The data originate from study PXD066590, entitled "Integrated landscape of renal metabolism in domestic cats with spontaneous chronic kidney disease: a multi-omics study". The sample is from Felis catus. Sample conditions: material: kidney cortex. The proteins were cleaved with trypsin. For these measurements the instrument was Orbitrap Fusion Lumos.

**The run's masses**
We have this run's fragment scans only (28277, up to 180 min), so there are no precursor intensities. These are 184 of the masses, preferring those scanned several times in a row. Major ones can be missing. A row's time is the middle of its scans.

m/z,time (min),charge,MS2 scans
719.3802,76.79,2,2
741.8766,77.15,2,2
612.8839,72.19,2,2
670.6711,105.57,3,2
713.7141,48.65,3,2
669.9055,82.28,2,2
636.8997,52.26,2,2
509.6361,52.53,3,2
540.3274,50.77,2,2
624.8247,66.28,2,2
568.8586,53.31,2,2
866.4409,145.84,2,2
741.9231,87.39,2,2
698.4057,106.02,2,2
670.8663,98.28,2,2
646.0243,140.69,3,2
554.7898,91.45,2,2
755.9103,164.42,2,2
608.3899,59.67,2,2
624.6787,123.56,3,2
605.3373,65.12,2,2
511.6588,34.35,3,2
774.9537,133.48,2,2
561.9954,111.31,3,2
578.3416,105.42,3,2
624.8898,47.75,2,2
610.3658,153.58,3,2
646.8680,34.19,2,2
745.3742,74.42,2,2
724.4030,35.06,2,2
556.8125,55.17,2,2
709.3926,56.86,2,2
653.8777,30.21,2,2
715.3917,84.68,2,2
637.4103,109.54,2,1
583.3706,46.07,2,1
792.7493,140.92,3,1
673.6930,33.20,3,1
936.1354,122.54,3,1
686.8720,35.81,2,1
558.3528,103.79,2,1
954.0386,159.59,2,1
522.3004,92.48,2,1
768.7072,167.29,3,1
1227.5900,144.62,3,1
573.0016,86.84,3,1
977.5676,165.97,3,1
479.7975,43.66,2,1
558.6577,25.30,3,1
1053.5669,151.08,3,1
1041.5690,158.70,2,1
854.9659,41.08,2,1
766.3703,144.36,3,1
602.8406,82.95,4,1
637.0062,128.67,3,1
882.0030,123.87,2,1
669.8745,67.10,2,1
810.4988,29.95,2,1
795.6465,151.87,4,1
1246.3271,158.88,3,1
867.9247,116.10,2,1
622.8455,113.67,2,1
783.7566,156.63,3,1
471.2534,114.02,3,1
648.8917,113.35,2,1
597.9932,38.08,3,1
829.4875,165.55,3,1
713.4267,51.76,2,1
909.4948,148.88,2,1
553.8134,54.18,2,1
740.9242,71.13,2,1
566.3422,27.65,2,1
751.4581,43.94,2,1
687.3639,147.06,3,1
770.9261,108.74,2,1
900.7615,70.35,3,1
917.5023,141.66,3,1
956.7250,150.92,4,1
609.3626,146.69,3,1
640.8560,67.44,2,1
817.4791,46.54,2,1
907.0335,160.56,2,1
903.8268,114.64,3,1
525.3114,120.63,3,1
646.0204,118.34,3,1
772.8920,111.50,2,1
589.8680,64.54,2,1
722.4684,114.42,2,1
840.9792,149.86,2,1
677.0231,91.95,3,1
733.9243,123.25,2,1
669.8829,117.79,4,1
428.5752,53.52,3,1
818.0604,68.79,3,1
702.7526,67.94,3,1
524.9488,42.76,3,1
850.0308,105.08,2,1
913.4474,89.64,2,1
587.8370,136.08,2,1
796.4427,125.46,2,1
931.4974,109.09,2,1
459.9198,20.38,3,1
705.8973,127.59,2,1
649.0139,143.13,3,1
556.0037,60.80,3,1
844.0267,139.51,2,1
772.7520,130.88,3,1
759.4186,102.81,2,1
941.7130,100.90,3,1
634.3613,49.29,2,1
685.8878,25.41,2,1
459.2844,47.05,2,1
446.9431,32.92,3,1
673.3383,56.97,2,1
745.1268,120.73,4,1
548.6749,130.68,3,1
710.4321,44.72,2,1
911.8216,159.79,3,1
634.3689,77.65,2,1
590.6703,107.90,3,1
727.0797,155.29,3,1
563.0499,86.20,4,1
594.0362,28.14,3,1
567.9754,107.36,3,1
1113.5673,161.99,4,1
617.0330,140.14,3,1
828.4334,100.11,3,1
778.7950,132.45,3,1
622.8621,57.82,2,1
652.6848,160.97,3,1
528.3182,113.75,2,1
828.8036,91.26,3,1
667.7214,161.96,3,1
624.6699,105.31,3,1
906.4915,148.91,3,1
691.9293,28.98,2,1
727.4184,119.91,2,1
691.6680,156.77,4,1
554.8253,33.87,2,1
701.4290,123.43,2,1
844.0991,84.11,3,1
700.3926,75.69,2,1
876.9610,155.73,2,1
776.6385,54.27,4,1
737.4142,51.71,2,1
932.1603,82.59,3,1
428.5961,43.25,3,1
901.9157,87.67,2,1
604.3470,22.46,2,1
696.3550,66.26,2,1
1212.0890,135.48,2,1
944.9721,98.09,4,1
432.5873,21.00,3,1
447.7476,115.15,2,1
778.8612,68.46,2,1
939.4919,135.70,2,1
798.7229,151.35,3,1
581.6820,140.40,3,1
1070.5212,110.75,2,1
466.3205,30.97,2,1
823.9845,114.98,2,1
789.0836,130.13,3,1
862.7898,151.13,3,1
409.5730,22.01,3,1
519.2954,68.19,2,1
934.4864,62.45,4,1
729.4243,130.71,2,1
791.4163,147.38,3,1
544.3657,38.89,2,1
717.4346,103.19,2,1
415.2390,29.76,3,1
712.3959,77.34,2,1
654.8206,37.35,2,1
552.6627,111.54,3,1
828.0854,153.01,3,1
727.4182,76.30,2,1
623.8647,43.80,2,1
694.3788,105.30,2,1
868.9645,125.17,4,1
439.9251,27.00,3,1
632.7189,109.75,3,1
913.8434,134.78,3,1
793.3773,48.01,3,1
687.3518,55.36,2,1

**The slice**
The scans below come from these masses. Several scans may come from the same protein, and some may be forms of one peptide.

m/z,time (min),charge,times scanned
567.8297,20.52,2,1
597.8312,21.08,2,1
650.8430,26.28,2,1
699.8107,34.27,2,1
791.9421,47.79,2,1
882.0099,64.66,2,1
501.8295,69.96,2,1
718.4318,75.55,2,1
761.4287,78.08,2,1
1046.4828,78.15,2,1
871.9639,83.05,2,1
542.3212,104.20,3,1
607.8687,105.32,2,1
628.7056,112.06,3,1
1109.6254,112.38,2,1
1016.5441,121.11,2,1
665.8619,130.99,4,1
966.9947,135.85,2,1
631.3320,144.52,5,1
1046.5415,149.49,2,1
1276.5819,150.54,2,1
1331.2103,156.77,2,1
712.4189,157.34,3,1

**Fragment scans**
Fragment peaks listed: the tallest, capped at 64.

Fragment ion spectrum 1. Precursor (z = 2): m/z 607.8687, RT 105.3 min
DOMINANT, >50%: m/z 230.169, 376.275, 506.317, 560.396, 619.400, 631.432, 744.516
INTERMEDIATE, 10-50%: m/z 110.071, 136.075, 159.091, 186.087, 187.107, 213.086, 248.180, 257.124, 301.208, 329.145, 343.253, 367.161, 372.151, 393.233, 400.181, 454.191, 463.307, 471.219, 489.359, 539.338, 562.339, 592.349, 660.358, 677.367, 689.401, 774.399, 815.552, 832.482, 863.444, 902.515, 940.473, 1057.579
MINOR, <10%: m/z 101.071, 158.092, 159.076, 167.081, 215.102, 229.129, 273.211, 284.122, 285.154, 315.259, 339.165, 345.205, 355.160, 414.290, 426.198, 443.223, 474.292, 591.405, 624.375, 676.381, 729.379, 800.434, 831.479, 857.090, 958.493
Best candidate: DVNAAIAAIK(tmt)
Match probability: 99%
Close rivals: none
From: Tubulin alpha chain (TUBA4A, A0ABI8A487)
Interpreted peaks:
  376.275 y1
  631.432 y4
  230.169 intact tag
  560.396 y3
  744.516 y5
  489.359 y2
  400.181 b4
  329.145 b3
  471.219 b5
  187.107 a2
  815.552 y6
  257.124 internal-NAA
  454.191 b5-17
  215.102 b2
  443.223 a5
  285.154 internal-VNA

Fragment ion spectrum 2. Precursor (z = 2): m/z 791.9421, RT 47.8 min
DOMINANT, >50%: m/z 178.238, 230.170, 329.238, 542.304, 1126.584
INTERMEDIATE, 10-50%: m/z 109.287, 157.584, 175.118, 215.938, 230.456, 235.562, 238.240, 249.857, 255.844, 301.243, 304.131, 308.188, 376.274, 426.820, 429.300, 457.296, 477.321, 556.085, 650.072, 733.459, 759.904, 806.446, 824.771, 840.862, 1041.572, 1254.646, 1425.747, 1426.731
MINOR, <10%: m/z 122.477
Best candidate: (tmt)-VQPSATLDAAQPR
Match probability: 70%
Close rivals: none of these 30%
From: Superoxide dismutase [Cu-Zn] (SOD3, A0ABI7Z8X1), if the peptide is right
Interpreted peaks:
  230.170 intact tag
  1126.584 y11
  329.238 b1
  542.304 y5
  457.296 b2
  1254.646 y12
  301.243 a1
  1041.572 b8
  429.300 a2
  175.118 y1

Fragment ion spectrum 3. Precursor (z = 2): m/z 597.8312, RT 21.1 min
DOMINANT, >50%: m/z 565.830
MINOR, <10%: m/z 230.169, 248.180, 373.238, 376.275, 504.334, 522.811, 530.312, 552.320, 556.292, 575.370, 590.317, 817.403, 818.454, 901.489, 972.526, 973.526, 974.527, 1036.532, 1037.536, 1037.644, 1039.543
Best candidate: (tmt)-M(ox)NEAGAK(tmt)
Match probability: 90%
Close rivals: none
From: Angiotensin-converting enzyme 2 (ACE2, Q56H28)
Interpreted peaks:
  565.830 prec-64^2
  230.169 intact tag
  818.454 y6
  575.370 y4
  376.275 y1
  556.292 b3-64
  504.334 y3

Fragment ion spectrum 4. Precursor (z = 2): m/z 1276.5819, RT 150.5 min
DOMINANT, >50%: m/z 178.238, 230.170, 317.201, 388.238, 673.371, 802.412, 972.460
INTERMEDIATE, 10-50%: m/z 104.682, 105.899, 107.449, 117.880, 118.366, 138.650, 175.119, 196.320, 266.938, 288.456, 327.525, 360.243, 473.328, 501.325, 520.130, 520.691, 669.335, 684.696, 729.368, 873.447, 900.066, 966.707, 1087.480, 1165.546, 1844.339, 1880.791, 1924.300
Best candidate: (tmt)-SALGDEAYEWNDNEMYLFR
Match probability: 99%
Close rivals: none
From: Angiotensin-converting enzyme 2 (ACE2, Q56H28)
Interpreted peaks:
  972.460 y7
  673.371 b5
  388.238 b2
  802.412 b6
  317.201 b1
  230.170 intact tag
  360.243 a2
  175.119 y1
  1165.546 b9
  873.447 b7
  729.368 y5
  501.325 b3
  1087.480 y8
  473.328 a3

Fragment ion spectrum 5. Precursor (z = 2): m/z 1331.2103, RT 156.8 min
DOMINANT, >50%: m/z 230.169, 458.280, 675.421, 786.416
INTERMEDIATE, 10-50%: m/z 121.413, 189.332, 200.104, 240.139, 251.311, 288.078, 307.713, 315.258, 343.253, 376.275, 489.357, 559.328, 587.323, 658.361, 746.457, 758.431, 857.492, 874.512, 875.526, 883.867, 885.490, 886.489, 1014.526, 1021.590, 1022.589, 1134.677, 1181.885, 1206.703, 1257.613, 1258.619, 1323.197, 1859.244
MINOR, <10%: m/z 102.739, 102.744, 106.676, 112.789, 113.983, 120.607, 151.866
Best candidate: (tmt)-IDEAQVEQDAQALFQAGELK(tmt)
Match probability: 99%
Close rivals: none
From: Annexin (ANXA5, A0ABI7XV86)
Interpreted peaks:
  786.416 b5
  230.169 intact tag
  458.280 b2
  675.421 y4
  746.457 y5
  587.323 b3
  376.275 y1
  489.357 y2
  885.490 b6
  658.361 b4
  1014.526 b7
  857.492 y6-17
  1022.589 y7 isotope
  1258.619 b9 isotope
  1021.590 y7
  343.253 b1
  1257.613 b9
  559.328 a3
  1134.677 y8
  315.258 a1
  874.512 y6
  200.104 internal-AQ

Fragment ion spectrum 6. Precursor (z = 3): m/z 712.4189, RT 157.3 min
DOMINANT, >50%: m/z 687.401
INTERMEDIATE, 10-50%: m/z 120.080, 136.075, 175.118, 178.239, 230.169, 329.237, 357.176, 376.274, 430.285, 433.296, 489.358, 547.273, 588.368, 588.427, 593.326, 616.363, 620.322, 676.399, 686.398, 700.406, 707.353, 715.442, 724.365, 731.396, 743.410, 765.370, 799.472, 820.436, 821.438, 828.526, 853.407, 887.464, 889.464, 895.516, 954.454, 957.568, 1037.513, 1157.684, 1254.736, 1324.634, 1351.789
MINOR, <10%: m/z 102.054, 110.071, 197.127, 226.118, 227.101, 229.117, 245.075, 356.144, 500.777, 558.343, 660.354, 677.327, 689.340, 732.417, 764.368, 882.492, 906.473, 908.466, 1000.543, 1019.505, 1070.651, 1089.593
Best candidate: (tmt)-VTWAPPPSIELTNLLVR
Match probability: 99%
Close rivals: none
From: Fibronectin (FN1, A0ABI7ZSN8)
Interpreted peaks:
  687.401 b4
  230.169 intact tag
  1254.736 y11
  616.363 b3
  676.399 y12^2
  957.568 y8
  1157.684 y10
  1351.789 y12
  828.526 y7
  430.285 b2
  715.442 y6
  588.368 a3
  175.118 y1
  329.237 b1
  102.054 immonium E
  1070.651 y9

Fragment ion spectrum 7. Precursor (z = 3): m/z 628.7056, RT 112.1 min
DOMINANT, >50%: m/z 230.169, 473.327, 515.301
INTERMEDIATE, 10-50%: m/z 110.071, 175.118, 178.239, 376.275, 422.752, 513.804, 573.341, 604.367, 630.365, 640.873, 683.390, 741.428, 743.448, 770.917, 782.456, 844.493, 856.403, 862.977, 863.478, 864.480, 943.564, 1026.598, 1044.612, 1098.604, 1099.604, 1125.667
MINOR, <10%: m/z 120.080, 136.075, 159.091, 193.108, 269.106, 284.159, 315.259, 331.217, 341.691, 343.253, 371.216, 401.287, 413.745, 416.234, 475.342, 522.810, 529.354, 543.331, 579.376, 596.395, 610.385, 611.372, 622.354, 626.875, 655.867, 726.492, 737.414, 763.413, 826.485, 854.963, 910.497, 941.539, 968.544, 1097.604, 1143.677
Best candidate: (tmt)-TIEGITVTVHMPK(tmt)
Match probability: 99%
Close rivals: none
From: AP-3 complex subunit mu-1 (AP3M1, A0ABI7ZZJ7)
Interpreted peaks:
  473.327 y2
  230.169 intact tag
  376.275 y1
  110.071 immonium H
  1026.598 b8-18
  844.493 b6
  604.367 y3
  741.428 y4
  743.448 b5
  1125.667 b9-18
  1044.612 b8
  573.341 b3
  943.564 b7
  640.873 b10^2
  630.365 b4
  269.106 internal-HM
  1143.677 b9
  826.485 b6-18
  331.217 b1
  371.216 y4^2
  941.539 y6

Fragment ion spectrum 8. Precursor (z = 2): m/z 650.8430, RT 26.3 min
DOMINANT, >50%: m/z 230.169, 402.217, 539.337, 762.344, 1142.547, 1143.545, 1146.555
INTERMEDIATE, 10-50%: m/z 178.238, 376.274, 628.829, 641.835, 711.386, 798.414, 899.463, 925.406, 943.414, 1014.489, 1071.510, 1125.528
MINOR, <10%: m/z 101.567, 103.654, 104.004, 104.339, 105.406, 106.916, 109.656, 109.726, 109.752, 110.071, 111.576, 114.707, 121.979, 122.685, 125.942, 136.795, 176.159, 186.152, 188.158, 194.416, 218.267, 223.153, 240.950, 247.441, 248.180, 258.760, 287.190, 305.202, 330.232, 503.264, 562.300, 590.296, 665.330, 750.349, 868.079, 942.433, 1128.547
Best candidate: (tmt)-GDTSGDYK(tmt)
Match probability: 99%
Close rivals: none
From: Annexin (ANXA5, A0ABI7XV86)
Interpreted peaks:
  762.344 b6
  539.337 y2
  230.169 intact tag
  402.217 b2
  899.463 y6
  641.835 prec-18^2
  376.274 y1
  798.414 y5
  711.386 y4
  925.406 b7
  1014.489 y7
  503.264 b3
  287.190 b1
  590.296 b4
  562.300 a4

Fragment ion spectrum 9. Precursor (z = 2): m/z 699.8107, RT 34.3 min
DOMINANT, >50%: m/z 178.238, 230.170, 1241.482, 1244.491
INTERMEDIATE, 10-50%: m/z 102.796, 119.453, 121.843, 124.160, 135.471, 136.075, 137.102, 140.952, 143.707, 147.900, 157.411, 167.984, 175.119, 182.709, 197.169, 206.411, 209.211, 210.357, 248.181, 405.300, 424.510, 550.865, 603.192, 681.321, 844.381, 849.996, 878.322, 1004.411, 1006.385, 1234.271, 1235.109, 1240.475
Best candidate: (tmt)-YQC(cam)YC(cam)YGR
Match probability: 99%
Close rivals: none
From: Fibronectin (FN1, A0ABI7ZSN8)
Interpreted peaks:
  230.170 intact tag
  136.075 immonium Y
  681.321 b3
  1004.411 b5
  1006.385 y7
  844.381 b4
  175.119 y1
  878.322 y6

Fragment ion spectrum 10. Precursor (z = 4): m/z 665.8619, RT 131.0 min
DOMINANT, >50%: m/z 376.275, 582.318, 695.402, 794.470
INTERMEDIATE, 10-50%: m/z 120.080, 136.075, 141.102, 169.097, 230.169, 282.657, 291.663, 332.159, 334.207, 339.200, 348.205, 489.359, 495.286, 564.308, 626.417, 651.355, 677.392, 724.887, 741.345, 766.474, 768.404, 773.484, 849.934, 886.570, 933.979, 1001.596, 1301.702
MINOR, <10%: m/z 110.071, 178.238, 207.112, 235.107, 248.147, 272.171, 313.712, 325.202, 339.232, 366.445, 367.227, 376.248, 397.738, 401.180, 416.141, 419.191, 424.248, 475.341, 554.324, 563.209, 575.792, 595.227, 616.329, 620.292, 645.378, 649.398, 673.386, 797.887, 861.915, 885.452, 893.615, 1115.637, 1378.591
Best candidate: (tmt)-HGASLVPAYSFGENDIFHLK(tmt)
Match probability: 99%
Close rivals: none
From: Acyltransferase (MOGAT3, A0ABI7W8V4)
Interpreted peaks:
  695.402 b5
  582.318 b4
  794.470 b6
  376.275 y1
  773.484 y4
  489.359 y2
  626.417 y3
  564.308 b4-18
  169.097 internal-PA
  136.075 immonium Y
  141.102 internal-PA-28
  768.404 y11^2
  849.934 y12^2
  230.169 intact tag
  651.355 y9^2
  933.979 y14^2
  282.657 b4-18^2
  120.080 immonium F
  291.663 b4^2
  766.474 a6
  724.887 y10^2
  495.286 b3
  348.205 b5^2
  886.570 y5
  339.200 b5-18^2
  677.392 b5-18
  1301.702 y9
  332.159 internal-PAY
  1001.596 y6
  367.227 b1
  1115.637 y7
  313.712 y3^2
  110.071 immonium H
  207.112 internal-AY-28
  424.248 b2
  416.141 internal-GEND
  554.324 a4
  248.147 b3^2
  885.452 y13^2
  339.232 a1
  419.191 internal-PAYS
  235.107 internal-AY
  397.738 b6^2

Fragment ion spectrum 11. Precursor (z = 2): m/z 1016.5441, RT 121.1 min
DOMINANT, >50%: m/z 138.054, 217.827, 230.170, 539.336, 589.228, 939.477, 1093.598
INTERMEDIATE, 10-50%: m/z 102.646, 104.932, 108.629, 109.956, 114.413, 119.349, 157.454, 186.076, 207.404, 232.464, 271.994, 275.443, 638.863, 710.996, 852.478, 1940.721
Best candidate: (tmt)-SYTITGLQPGMDYK(tmt)
Match probability: 60%
Close rivals: none of these 40%
From: Fibronectin (FN1, A0ABI7ZSN8), if the peptide is right
Interpreted peaks:
  939.477 y6
  539.336 y2
  230.170 intact tag
  1093.598 b8
  852.478 b6

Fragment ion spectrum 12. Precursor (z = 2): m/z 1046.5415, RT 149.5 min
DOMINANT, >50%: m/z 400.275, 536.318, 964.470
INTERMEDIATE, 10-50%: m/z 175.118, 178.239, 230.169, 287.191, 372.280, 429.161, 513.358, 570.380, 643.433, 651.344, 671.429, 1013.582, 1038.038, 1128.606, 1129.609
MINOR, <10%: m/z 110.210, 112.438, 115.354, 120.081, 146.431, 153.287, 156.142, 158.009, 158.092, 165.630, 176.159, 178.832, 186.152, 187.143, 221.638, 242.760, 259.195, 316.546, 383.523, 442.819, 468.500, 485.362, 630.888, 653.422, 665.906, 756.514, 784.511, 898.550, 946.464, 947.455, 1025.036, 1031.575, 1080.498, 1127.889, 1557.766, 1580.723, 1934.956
Best candidate: (tmt)-GLLGTLNDDPTDDFTLR
Match probability: 99%
Close rivals: none
From: Sushi domain containing 2 (SUSD2, A0ABI7ZJR8)
Interpreted peaks:
  964.470 y8
  536.318 y4
  400.275 b2
  651.344 y5
  1129.609 b9 isotope
  1128.606 b9
  287.191 b1
  230.169 intact tag
  372.280 a2
  513.358 b3
  671.429 b5
  175.118 y1
  1013.582 b8
  570.380 b4
  643.433 a5
  429.161 internal-DDPT
  898.550 b7
  756.514 a6
  653.422 b5-18
  946.464 y8-18
  485.362 a3
  784.511 b6
  259.195 a1
  158.092 y1-17
  120.081 immonium F

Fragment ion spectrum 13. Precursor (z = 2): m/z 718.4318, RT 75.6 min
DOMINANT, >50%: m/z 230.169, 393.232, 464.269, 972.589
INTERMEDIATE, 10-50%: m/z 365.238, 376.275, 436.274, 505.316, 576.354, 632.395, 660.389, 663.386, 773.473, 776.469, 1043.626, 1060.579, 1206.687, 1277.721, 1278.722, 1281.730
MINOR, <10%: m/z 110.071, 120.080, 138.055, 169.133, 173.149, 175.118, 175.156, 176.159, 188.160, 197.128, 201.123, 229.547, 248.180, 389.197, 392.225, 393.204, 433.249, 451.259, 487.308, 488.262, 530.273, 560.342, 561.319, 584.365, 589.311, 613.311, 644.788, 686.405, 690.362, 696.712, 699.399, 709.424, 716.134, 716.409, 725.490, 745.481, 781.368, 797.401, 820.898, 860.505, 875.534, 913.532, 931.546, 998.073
Best candidate: (tmt)-YAPVISAEK(tmt)
Match probability: 99%
Close rivals: none
From: Tubulin alpha chain (TUBA4A, A0ABI8A487)
Interpreted peaks:
  972.589 y7
  230.169 intact tag
  464.269 b2
  393.232 b1
  376.275 y1
  663.386 y4
  1043.626 y8
  776.469 y5
  660.389 b4
  436.274 a2
  365.238 a1
  576.354 y3
  773.473 b5
  632.395 a4
  1060.579 b8
  505.316 y2
  860.505 b6
  875.534 y6
  745.481 a5
  197.128 internal-PV
  709.424 prec-18^2
  931.546 b7
  561.319 b3
  913.532 b7-18
  487.308 y2-18
  169.133 internal-PV-28
  201.123 internal-IS

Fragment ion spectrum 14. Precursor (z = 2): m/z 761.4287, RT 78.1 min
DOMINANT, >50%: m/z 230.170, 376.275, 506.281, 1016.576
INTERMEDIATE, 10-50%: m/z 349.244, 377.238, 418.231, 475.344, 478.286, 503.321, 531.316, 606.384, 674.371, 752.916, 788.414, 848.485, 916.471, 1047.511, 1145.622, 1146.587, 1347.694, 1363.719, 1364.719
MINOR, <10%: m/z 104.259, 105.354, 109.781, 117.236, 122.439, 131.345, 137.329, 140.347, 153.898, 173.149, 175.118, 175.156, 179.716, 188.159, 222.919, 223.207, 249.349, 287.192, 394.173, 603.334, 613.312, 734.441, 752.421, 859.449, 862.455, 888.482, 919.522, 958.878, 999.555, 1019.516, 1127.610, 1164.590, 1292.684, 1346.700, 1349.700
Best candidate: (tmt)-FEPANQMVK(tmt)
Match probability: 99%
Close rivals: none
From: Tubulin alpha chain (TUBA4A, A0ABI8A487)
Interpreted peaks:
  230.170 intact tag
  506.281 b2
  1016.576 y7
  376.275 y1
  377.238 b1
  478.286 a2
  1047.511 b7
  752.916 prec-17^2
  475.344 y2
  606.384 y3
  916.471 b6
  1145.622 y8
  1146.587 b8
  788.414 b5
  349.244 a1
  848.485 y5
  674.371 b4
  888.482 a6
  603.334 b3
  919.522 y6
  734.441 y4
  999.555 y7-17
  1019.516 a7
  752.421 prec-18^2
  1127.610 y8-18

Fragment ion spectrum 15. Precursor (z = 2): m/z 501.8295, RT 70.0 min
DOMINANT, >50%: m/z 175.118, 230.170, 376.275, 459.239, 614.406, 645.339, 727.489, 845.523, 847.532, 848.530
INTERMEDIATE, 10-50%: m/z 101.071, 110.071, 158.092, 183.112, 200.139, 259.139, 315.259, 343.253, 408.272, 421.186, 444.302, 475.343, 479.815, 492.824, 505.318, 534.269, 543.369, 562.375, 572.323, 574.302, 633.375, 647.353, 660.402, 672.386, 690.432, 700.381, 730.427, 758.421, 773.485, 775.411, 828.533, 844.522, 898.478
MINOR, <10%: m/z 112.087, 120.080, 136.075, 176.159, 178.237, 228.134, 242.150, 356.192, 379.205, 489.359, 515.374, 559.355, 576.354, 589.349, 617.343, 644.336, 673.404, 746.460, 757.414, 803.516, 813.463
Best candidate: (tmt)-LTVALTR
Match probability: 80%
Close rivals: none of these 20%
From: Fibronectin (FN1, A0ABI7ZSN8), if the peptide is right
Interpreted peaks:
  614.406 b4
  175.118 y1
  230.170 intact tag
  727.489 b5
  543.369 b3
  660.402 y6
  259.139 y2-17
  343.253 b1
  444.302 b2
  492.824 prec-18^2
  158.092 y1-17
  315.259 a1
  828.533 b6
  515.374 a3
  559.355 y5
  112.087 immonium R-17

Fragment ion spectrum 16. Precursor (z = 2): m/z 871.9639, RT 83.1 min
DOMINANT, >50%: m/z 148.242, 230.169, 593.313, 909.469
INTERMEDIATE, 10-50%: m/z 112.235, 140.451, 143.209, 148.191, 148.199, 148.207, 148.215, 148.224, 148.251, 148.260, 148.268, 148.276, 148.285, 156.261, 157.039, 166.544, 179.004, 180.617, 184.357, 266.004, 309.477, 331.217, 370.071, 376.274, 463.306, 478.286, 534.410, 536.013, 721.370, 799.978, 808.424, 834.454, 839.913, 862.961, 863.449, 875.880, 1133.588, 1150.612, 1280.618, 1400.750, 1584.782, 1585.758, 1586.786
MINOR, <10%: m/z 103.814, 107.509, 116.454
Best candidate: (tmt)-TFDQLTSEESK(tmt)
Match probability: 99%
Close rivals: none
From: EF-hand domain-containing protein (RCN1, A0ABI7XJI8)
Interpreted peaks:
  230.169 intact tag
  593.313 b3
  909.469 y6
  808.424 y5
  376.274 y1
  1150.612 y8
  463.306 y2
  331.217 b1
  721.370 b4
  862.961 prec-18^2
  478.286 b2
  1280.618 b9
  834.454 b5
  863.449 prec-17^2

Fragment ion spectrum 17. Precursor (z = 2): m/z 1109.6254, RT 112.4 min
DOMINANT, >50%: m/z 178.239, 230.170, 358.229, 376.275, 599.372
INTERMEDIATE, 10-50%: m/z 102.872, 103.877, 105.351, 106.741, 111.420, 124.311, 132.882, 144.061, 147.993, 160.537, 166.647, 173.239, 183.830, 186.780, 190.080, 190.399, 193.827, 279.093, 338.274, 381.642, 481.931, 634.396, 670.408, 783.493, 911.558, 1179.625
Best candidate: (tmt)-QLQALQQSGSSVLSADK(tmt)
Match probability: 90%
Close rivals: none
From: Angiotensin-converting enzyme 2 (ACE2, Q56H28)
Interpreted peaks:
  376.275 y1
  599.372 b3
  358.229 b1
  230.170 intact tag
  670.408 b4
  783.493 b5
  911.558 b6

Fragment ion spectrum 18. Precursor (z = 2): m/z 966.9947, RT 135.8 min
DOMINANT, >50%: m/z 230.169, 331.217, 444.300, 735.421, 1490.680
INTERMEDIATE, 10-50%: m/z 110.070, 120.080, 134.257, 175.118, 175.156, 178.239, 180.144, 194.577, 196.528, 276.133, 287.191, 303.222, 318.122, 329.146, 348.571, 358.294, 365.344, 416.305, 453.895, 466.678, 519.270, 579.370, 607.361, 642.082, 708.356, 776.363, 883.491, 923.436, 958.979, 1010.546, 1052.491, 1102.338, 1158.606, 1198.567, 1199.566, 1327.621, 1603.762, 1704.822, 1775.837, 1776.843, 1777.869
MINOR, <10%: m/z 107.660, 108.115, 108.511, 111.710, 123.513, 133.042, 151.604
Best candidate: (tmt)-TIYQFQFQEALC(cam)R
Match probability: 99%
Close rivals: none
From: Angiotensin-converting enzyme 2 (ACE2, Q56H28)
Interpreted peaks:
  331.217 b1
  230.169 intact tag
  444.300 b2
  735.421 b4
  519.270 y4
  607.361 b3
  303.222 a1
  175.118 y1
  416.305 a2
  276.133 internal-QF
  1198.567 y9
  120.080 immonium F
  318.122 y2-17
  923.436 y7
  1010.546 b6
  776.363 y6
  329.146 internal-QEA
  579.370 a3
  133.042 immonium C(cam)

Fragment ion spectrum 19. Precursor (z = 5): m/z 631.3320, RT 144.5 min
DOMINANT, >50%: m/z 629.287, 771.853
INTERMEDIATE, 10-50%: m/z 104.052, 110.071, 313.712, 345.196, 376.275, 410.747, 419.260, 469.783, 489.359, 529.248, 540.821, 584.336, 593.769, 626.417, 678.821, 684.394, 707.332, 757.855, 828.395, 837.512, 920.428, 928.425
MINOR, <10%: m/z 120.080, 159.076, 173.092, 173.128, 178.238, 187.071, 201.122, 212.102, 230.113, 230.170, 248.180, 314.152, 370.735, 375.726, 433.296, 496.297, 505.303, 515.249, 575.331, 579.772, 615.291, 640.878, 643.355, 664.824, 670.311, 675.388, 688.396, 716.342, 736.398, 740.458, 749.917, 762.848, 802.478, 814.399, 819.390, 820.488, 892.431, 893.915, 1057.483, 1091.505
Best candidate: (tmt)-NGANEGFHEAVGEIMSLSAATPNHLK(tmt)
Match probability: 90%
Close rivals: none
From: Angiotensin-converting enzyme 2 (ACE2, Q56H28)
Interpreted peaks:
  584.336 y9^2
  837.512 y5
  419.260 y5^2
  489.359 y2
  376.275 y1
  684.394 y11^2
  469.783 y6^2
  110.071 immonium H
  410.747 y5-17^2
  104.052 immonium M
  540.821 y8^2
  928.425 b16-17^2
  626.417 y3
  313.712 y3^2
  173.128 internal-SL-28
  575.331 y9-18^2
  675.388 y11-18^2
  496.297 y7-18^2
  640.878 y10^2
  230.170 intact tag
  159.076 internal-SA
  740.458 y4
  230.113 internal-SAA
  505.303 y7^2
  820.488 y5-17
  120.080 immonium F
  201.122 internal-SL
  212.102 internal-PN
  762.848 b13-17^2
  370.735 y4^2
  749.917 y12^2
  173.092 internal-AT
  187.071 internal-EG
  819.390 b14-17^2

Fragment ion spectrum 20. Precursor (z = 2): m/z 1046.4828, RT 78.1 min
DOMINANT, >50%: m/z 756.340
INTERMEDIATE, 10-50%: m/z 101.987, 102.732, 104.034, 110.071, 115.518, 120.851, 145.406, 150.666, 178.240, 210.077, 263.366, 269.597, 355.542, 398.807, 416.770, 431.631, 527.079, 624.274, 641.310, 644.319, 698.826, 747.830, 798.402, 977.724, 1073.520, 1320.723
Best candidate: (tmt)-GENNPGFQHADDVQTSF
Match probability: 90%
Close rivals: none
From: Angiotensin-converting enzyme 2 (ACE2, Q56H28)
Interpreted peaks:
  756.340 b12^2
  644.319 b4
  1073.520 b8
  641.310 b10^2
  747.830 b12-17^2
  698.826 b11^2
  110.071 immonium H

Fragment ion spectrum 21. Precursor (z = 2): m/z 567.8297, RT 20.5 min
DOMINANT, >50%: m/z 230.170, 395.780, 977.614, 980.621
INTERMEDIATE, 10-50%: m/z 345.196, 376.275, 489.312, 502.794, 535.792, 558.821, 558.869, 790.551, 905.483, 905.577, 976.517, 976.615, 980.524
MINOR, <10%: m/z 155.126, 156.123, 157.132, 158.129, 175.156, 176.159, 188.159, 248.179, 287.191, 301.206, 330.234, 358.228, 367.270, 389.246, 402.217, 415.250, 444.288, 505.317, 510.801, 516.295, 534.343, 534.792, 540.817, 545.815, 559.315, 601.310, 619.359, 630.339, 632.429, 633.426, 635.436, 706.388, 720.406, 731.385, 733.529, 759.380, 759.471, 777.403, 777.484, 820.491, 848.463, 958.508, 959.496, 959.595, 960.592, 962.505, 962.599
Best candidate: (tmt)-GAGTNEK(tmt)
Match probability: 90%
Close rivals: none
From: Annexin (ANXA5, A0ABI7XV86)
Interpreted peaks:
  230.170 intact tag
  376.275 y1
  558.821 prec-18^2
  759.380 b6
  559.315 prec-17^2
  287.191 b1
  848.463 y6
  630.339 b5
  731.385 a6
  619.359 y3
  720.406 y4
  358.228 b2
  415.250 b3
  505.317 y2
  330.234 a2
  516.295 b4

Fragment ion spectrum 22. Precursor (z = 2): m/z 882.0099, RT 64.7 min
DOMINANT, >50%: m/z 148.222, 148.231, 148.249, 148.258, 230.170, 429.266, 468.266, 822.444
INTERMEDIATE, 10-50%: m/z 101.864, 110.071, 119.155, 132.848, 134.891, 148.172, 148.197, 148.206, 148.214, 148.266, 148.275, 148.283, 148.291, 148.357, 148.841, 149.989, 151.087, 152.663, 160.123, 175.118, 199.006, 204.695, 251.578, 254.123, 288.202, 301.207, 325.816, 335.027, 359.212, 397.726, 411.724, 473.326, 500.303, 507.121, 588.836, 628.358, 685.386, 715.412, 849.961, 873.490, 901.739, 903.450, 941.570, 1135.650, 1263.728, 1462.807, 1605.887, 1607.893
Best candidate: (tmt)-AQAQGHLLQVAELR
Match probability: 99%
Close rivals: none
From: Aldehyde dehydrogenase family 16 member A1 (ALDH16A1, A0ABI7Z9S8)
Interpreted peaks:
  230.170 intact tag
  468.266 b7^2
  822.444 b6
  429.266 b2
  588.836 b9^2
  1462.807 y13
  175.118 y1
  301.207 b1
  873.490 prec-17^2
  288.202 y2
  1135.650 y10
  941.570 y8
  628.358 b4
  1263.728 y11
  500.303 b3
  685.386 b5
  715.412 y6
  110.071 immonium H

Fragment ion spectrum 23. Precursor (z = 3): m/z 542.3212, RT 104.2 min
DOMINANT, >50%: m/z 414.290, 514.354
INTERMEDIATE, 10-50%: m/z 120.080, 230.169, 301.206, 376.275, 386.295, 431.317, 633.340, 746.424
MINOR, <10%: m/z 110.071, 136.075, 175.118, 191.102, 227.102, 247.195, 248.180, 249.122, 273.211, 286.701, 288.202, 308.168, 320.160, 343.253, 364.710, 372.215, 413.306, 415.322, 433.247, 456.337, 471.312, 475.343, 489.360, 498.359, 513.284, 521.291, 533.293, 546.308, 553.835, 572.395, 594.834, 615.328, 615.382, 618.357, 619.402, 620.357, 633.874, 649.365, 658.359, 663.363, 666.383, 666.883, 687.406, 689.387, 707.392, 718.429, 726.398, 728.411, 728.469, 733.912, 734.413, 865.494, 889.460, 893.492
Best candidate: (tmt)-ELRDYFPVK(tmt)
Match probability: 90%
Close rivals: none
From: Acyltransferase (MOGAT3, A0ABI7W8V4)
Interpreted peaks:
  230.169 intact tag
  120.080 immonium F
  376.275 y1
  572.395 y3
  372.215 b4^2
  633.874 y8^2
  726.398 b4-17
  865.494 y5-17
  136.075 immonium Y
  889.460 b5-17
  475.343 y2
  286.701 y3^2

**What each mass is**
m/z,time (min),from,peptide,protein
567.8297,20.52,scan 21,(tmt)-GAGTNEK(tmt),ANXA5
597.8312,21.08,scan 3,(tmt)-M(ox)NEAGAK(tmt),ACE2
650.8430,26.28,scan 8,(tmt)-GDTSGDYK(tmt),ANXA5
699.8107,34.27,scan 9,(tmt)-YQC(cam)YC(cam)YGR,FN1
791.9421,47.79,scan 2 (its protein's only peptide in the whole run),(tmt)-VQPSATLDAAQPR (uncertain),"SOD3, if the peptide is right (rests on one peptide)"
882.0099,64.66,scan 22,(tmt)-AQAQGHLLQVAELR,ALDH16A1
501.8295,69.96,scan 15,(tmt)-LTVALTR (uncertain),"FN1, if the peptide is right"
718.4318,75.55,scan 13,(tmt)-YAPVISAEK(tmt),TUBA4A
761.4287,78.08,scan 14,(tmt)-FEPANQMVK(tmt),TUBA4A
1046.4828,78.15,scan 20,(tmt)-GENNPGFQHADDVQTSF,ACE2
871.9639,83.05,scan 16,(tmt)-TFDQLTSEESK(tmt),RCN1
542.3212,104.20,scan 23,(tmt)-ELRDYFPVK(tmt),MOGAT3
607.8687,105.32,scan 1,DVNAAIAAIK(tmt),TUBA4A
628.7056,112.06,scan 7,(tmt)-TIEGITVTVHMPK(tmt),AP3M1
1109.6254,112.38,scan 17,(tmt)-QLQALQQSGSSVLSADK(tmt),ACE2
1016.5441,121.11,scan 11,(tmt)-SYTITGLQPGMDYK(tmt) (uncertain),"FN1, if the peptide is right"
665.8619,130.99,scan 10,(tmt)-HGASLVPAYSFGENDIFHLK(tmt),MOGAT3
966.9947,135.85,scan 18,(tmt)-TIYQFQFQEALC(cam)R,ACE2
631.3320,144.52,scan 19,(tmt)-NGANEGFHEAVGEIMSLSAATPNHLK(tmt),ACE2
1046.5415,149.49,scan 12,(tmt)-GLLGTLNDDPTDDFTLR,SUSD2
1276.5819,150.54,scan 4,(tmt)-SALGDEAYEWNDNEMYLFR,ACE2
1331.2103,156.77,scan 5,(tmt)-IDEAQVEQDAQALFQAGELK(tmt),ANXA5
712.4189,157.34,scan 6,(tmt)-VTWAPPPSIELTNLLVR,FN1

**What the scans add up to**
- Scans 1, 13 and 14: 3 peptides of Tubulin alpha chain (TUBA4A, A0ABI8A487). These scans cover residues 283-291, 307-315 and 338-347 of its 459 residues.
- Scans 3, 4, 17, 18, 19 and 20: 6 peptides of Angiotensin-converting enzyme 2 (ACE2, Q56H28). These scans cover residues 62-68, 96-112, 394-419, 519-531, 626-644 and 789-805 of its 805 residues.
- Scans 5, 8 and 21: 3 peptides of Annexin (ANXA5, A0ABI7XV86). These scans cover residues 104-110, 169-188 and 304-311 of its 323 residues.
- Scans 6 and 9: 2 peptides of Fibronectin (FN1, A0ABI7ZSN8). These scans cover residues 585-592 and 1285-1301 of its 2384 residues. Scans 11 and 15 may belong here too.
- Scans 10 and 23: 2 peptides of Acyltransferase (MOGAT3, A0ABI7W8V4). These scans cover residues 87-95 and 221-240 of its 340 residues.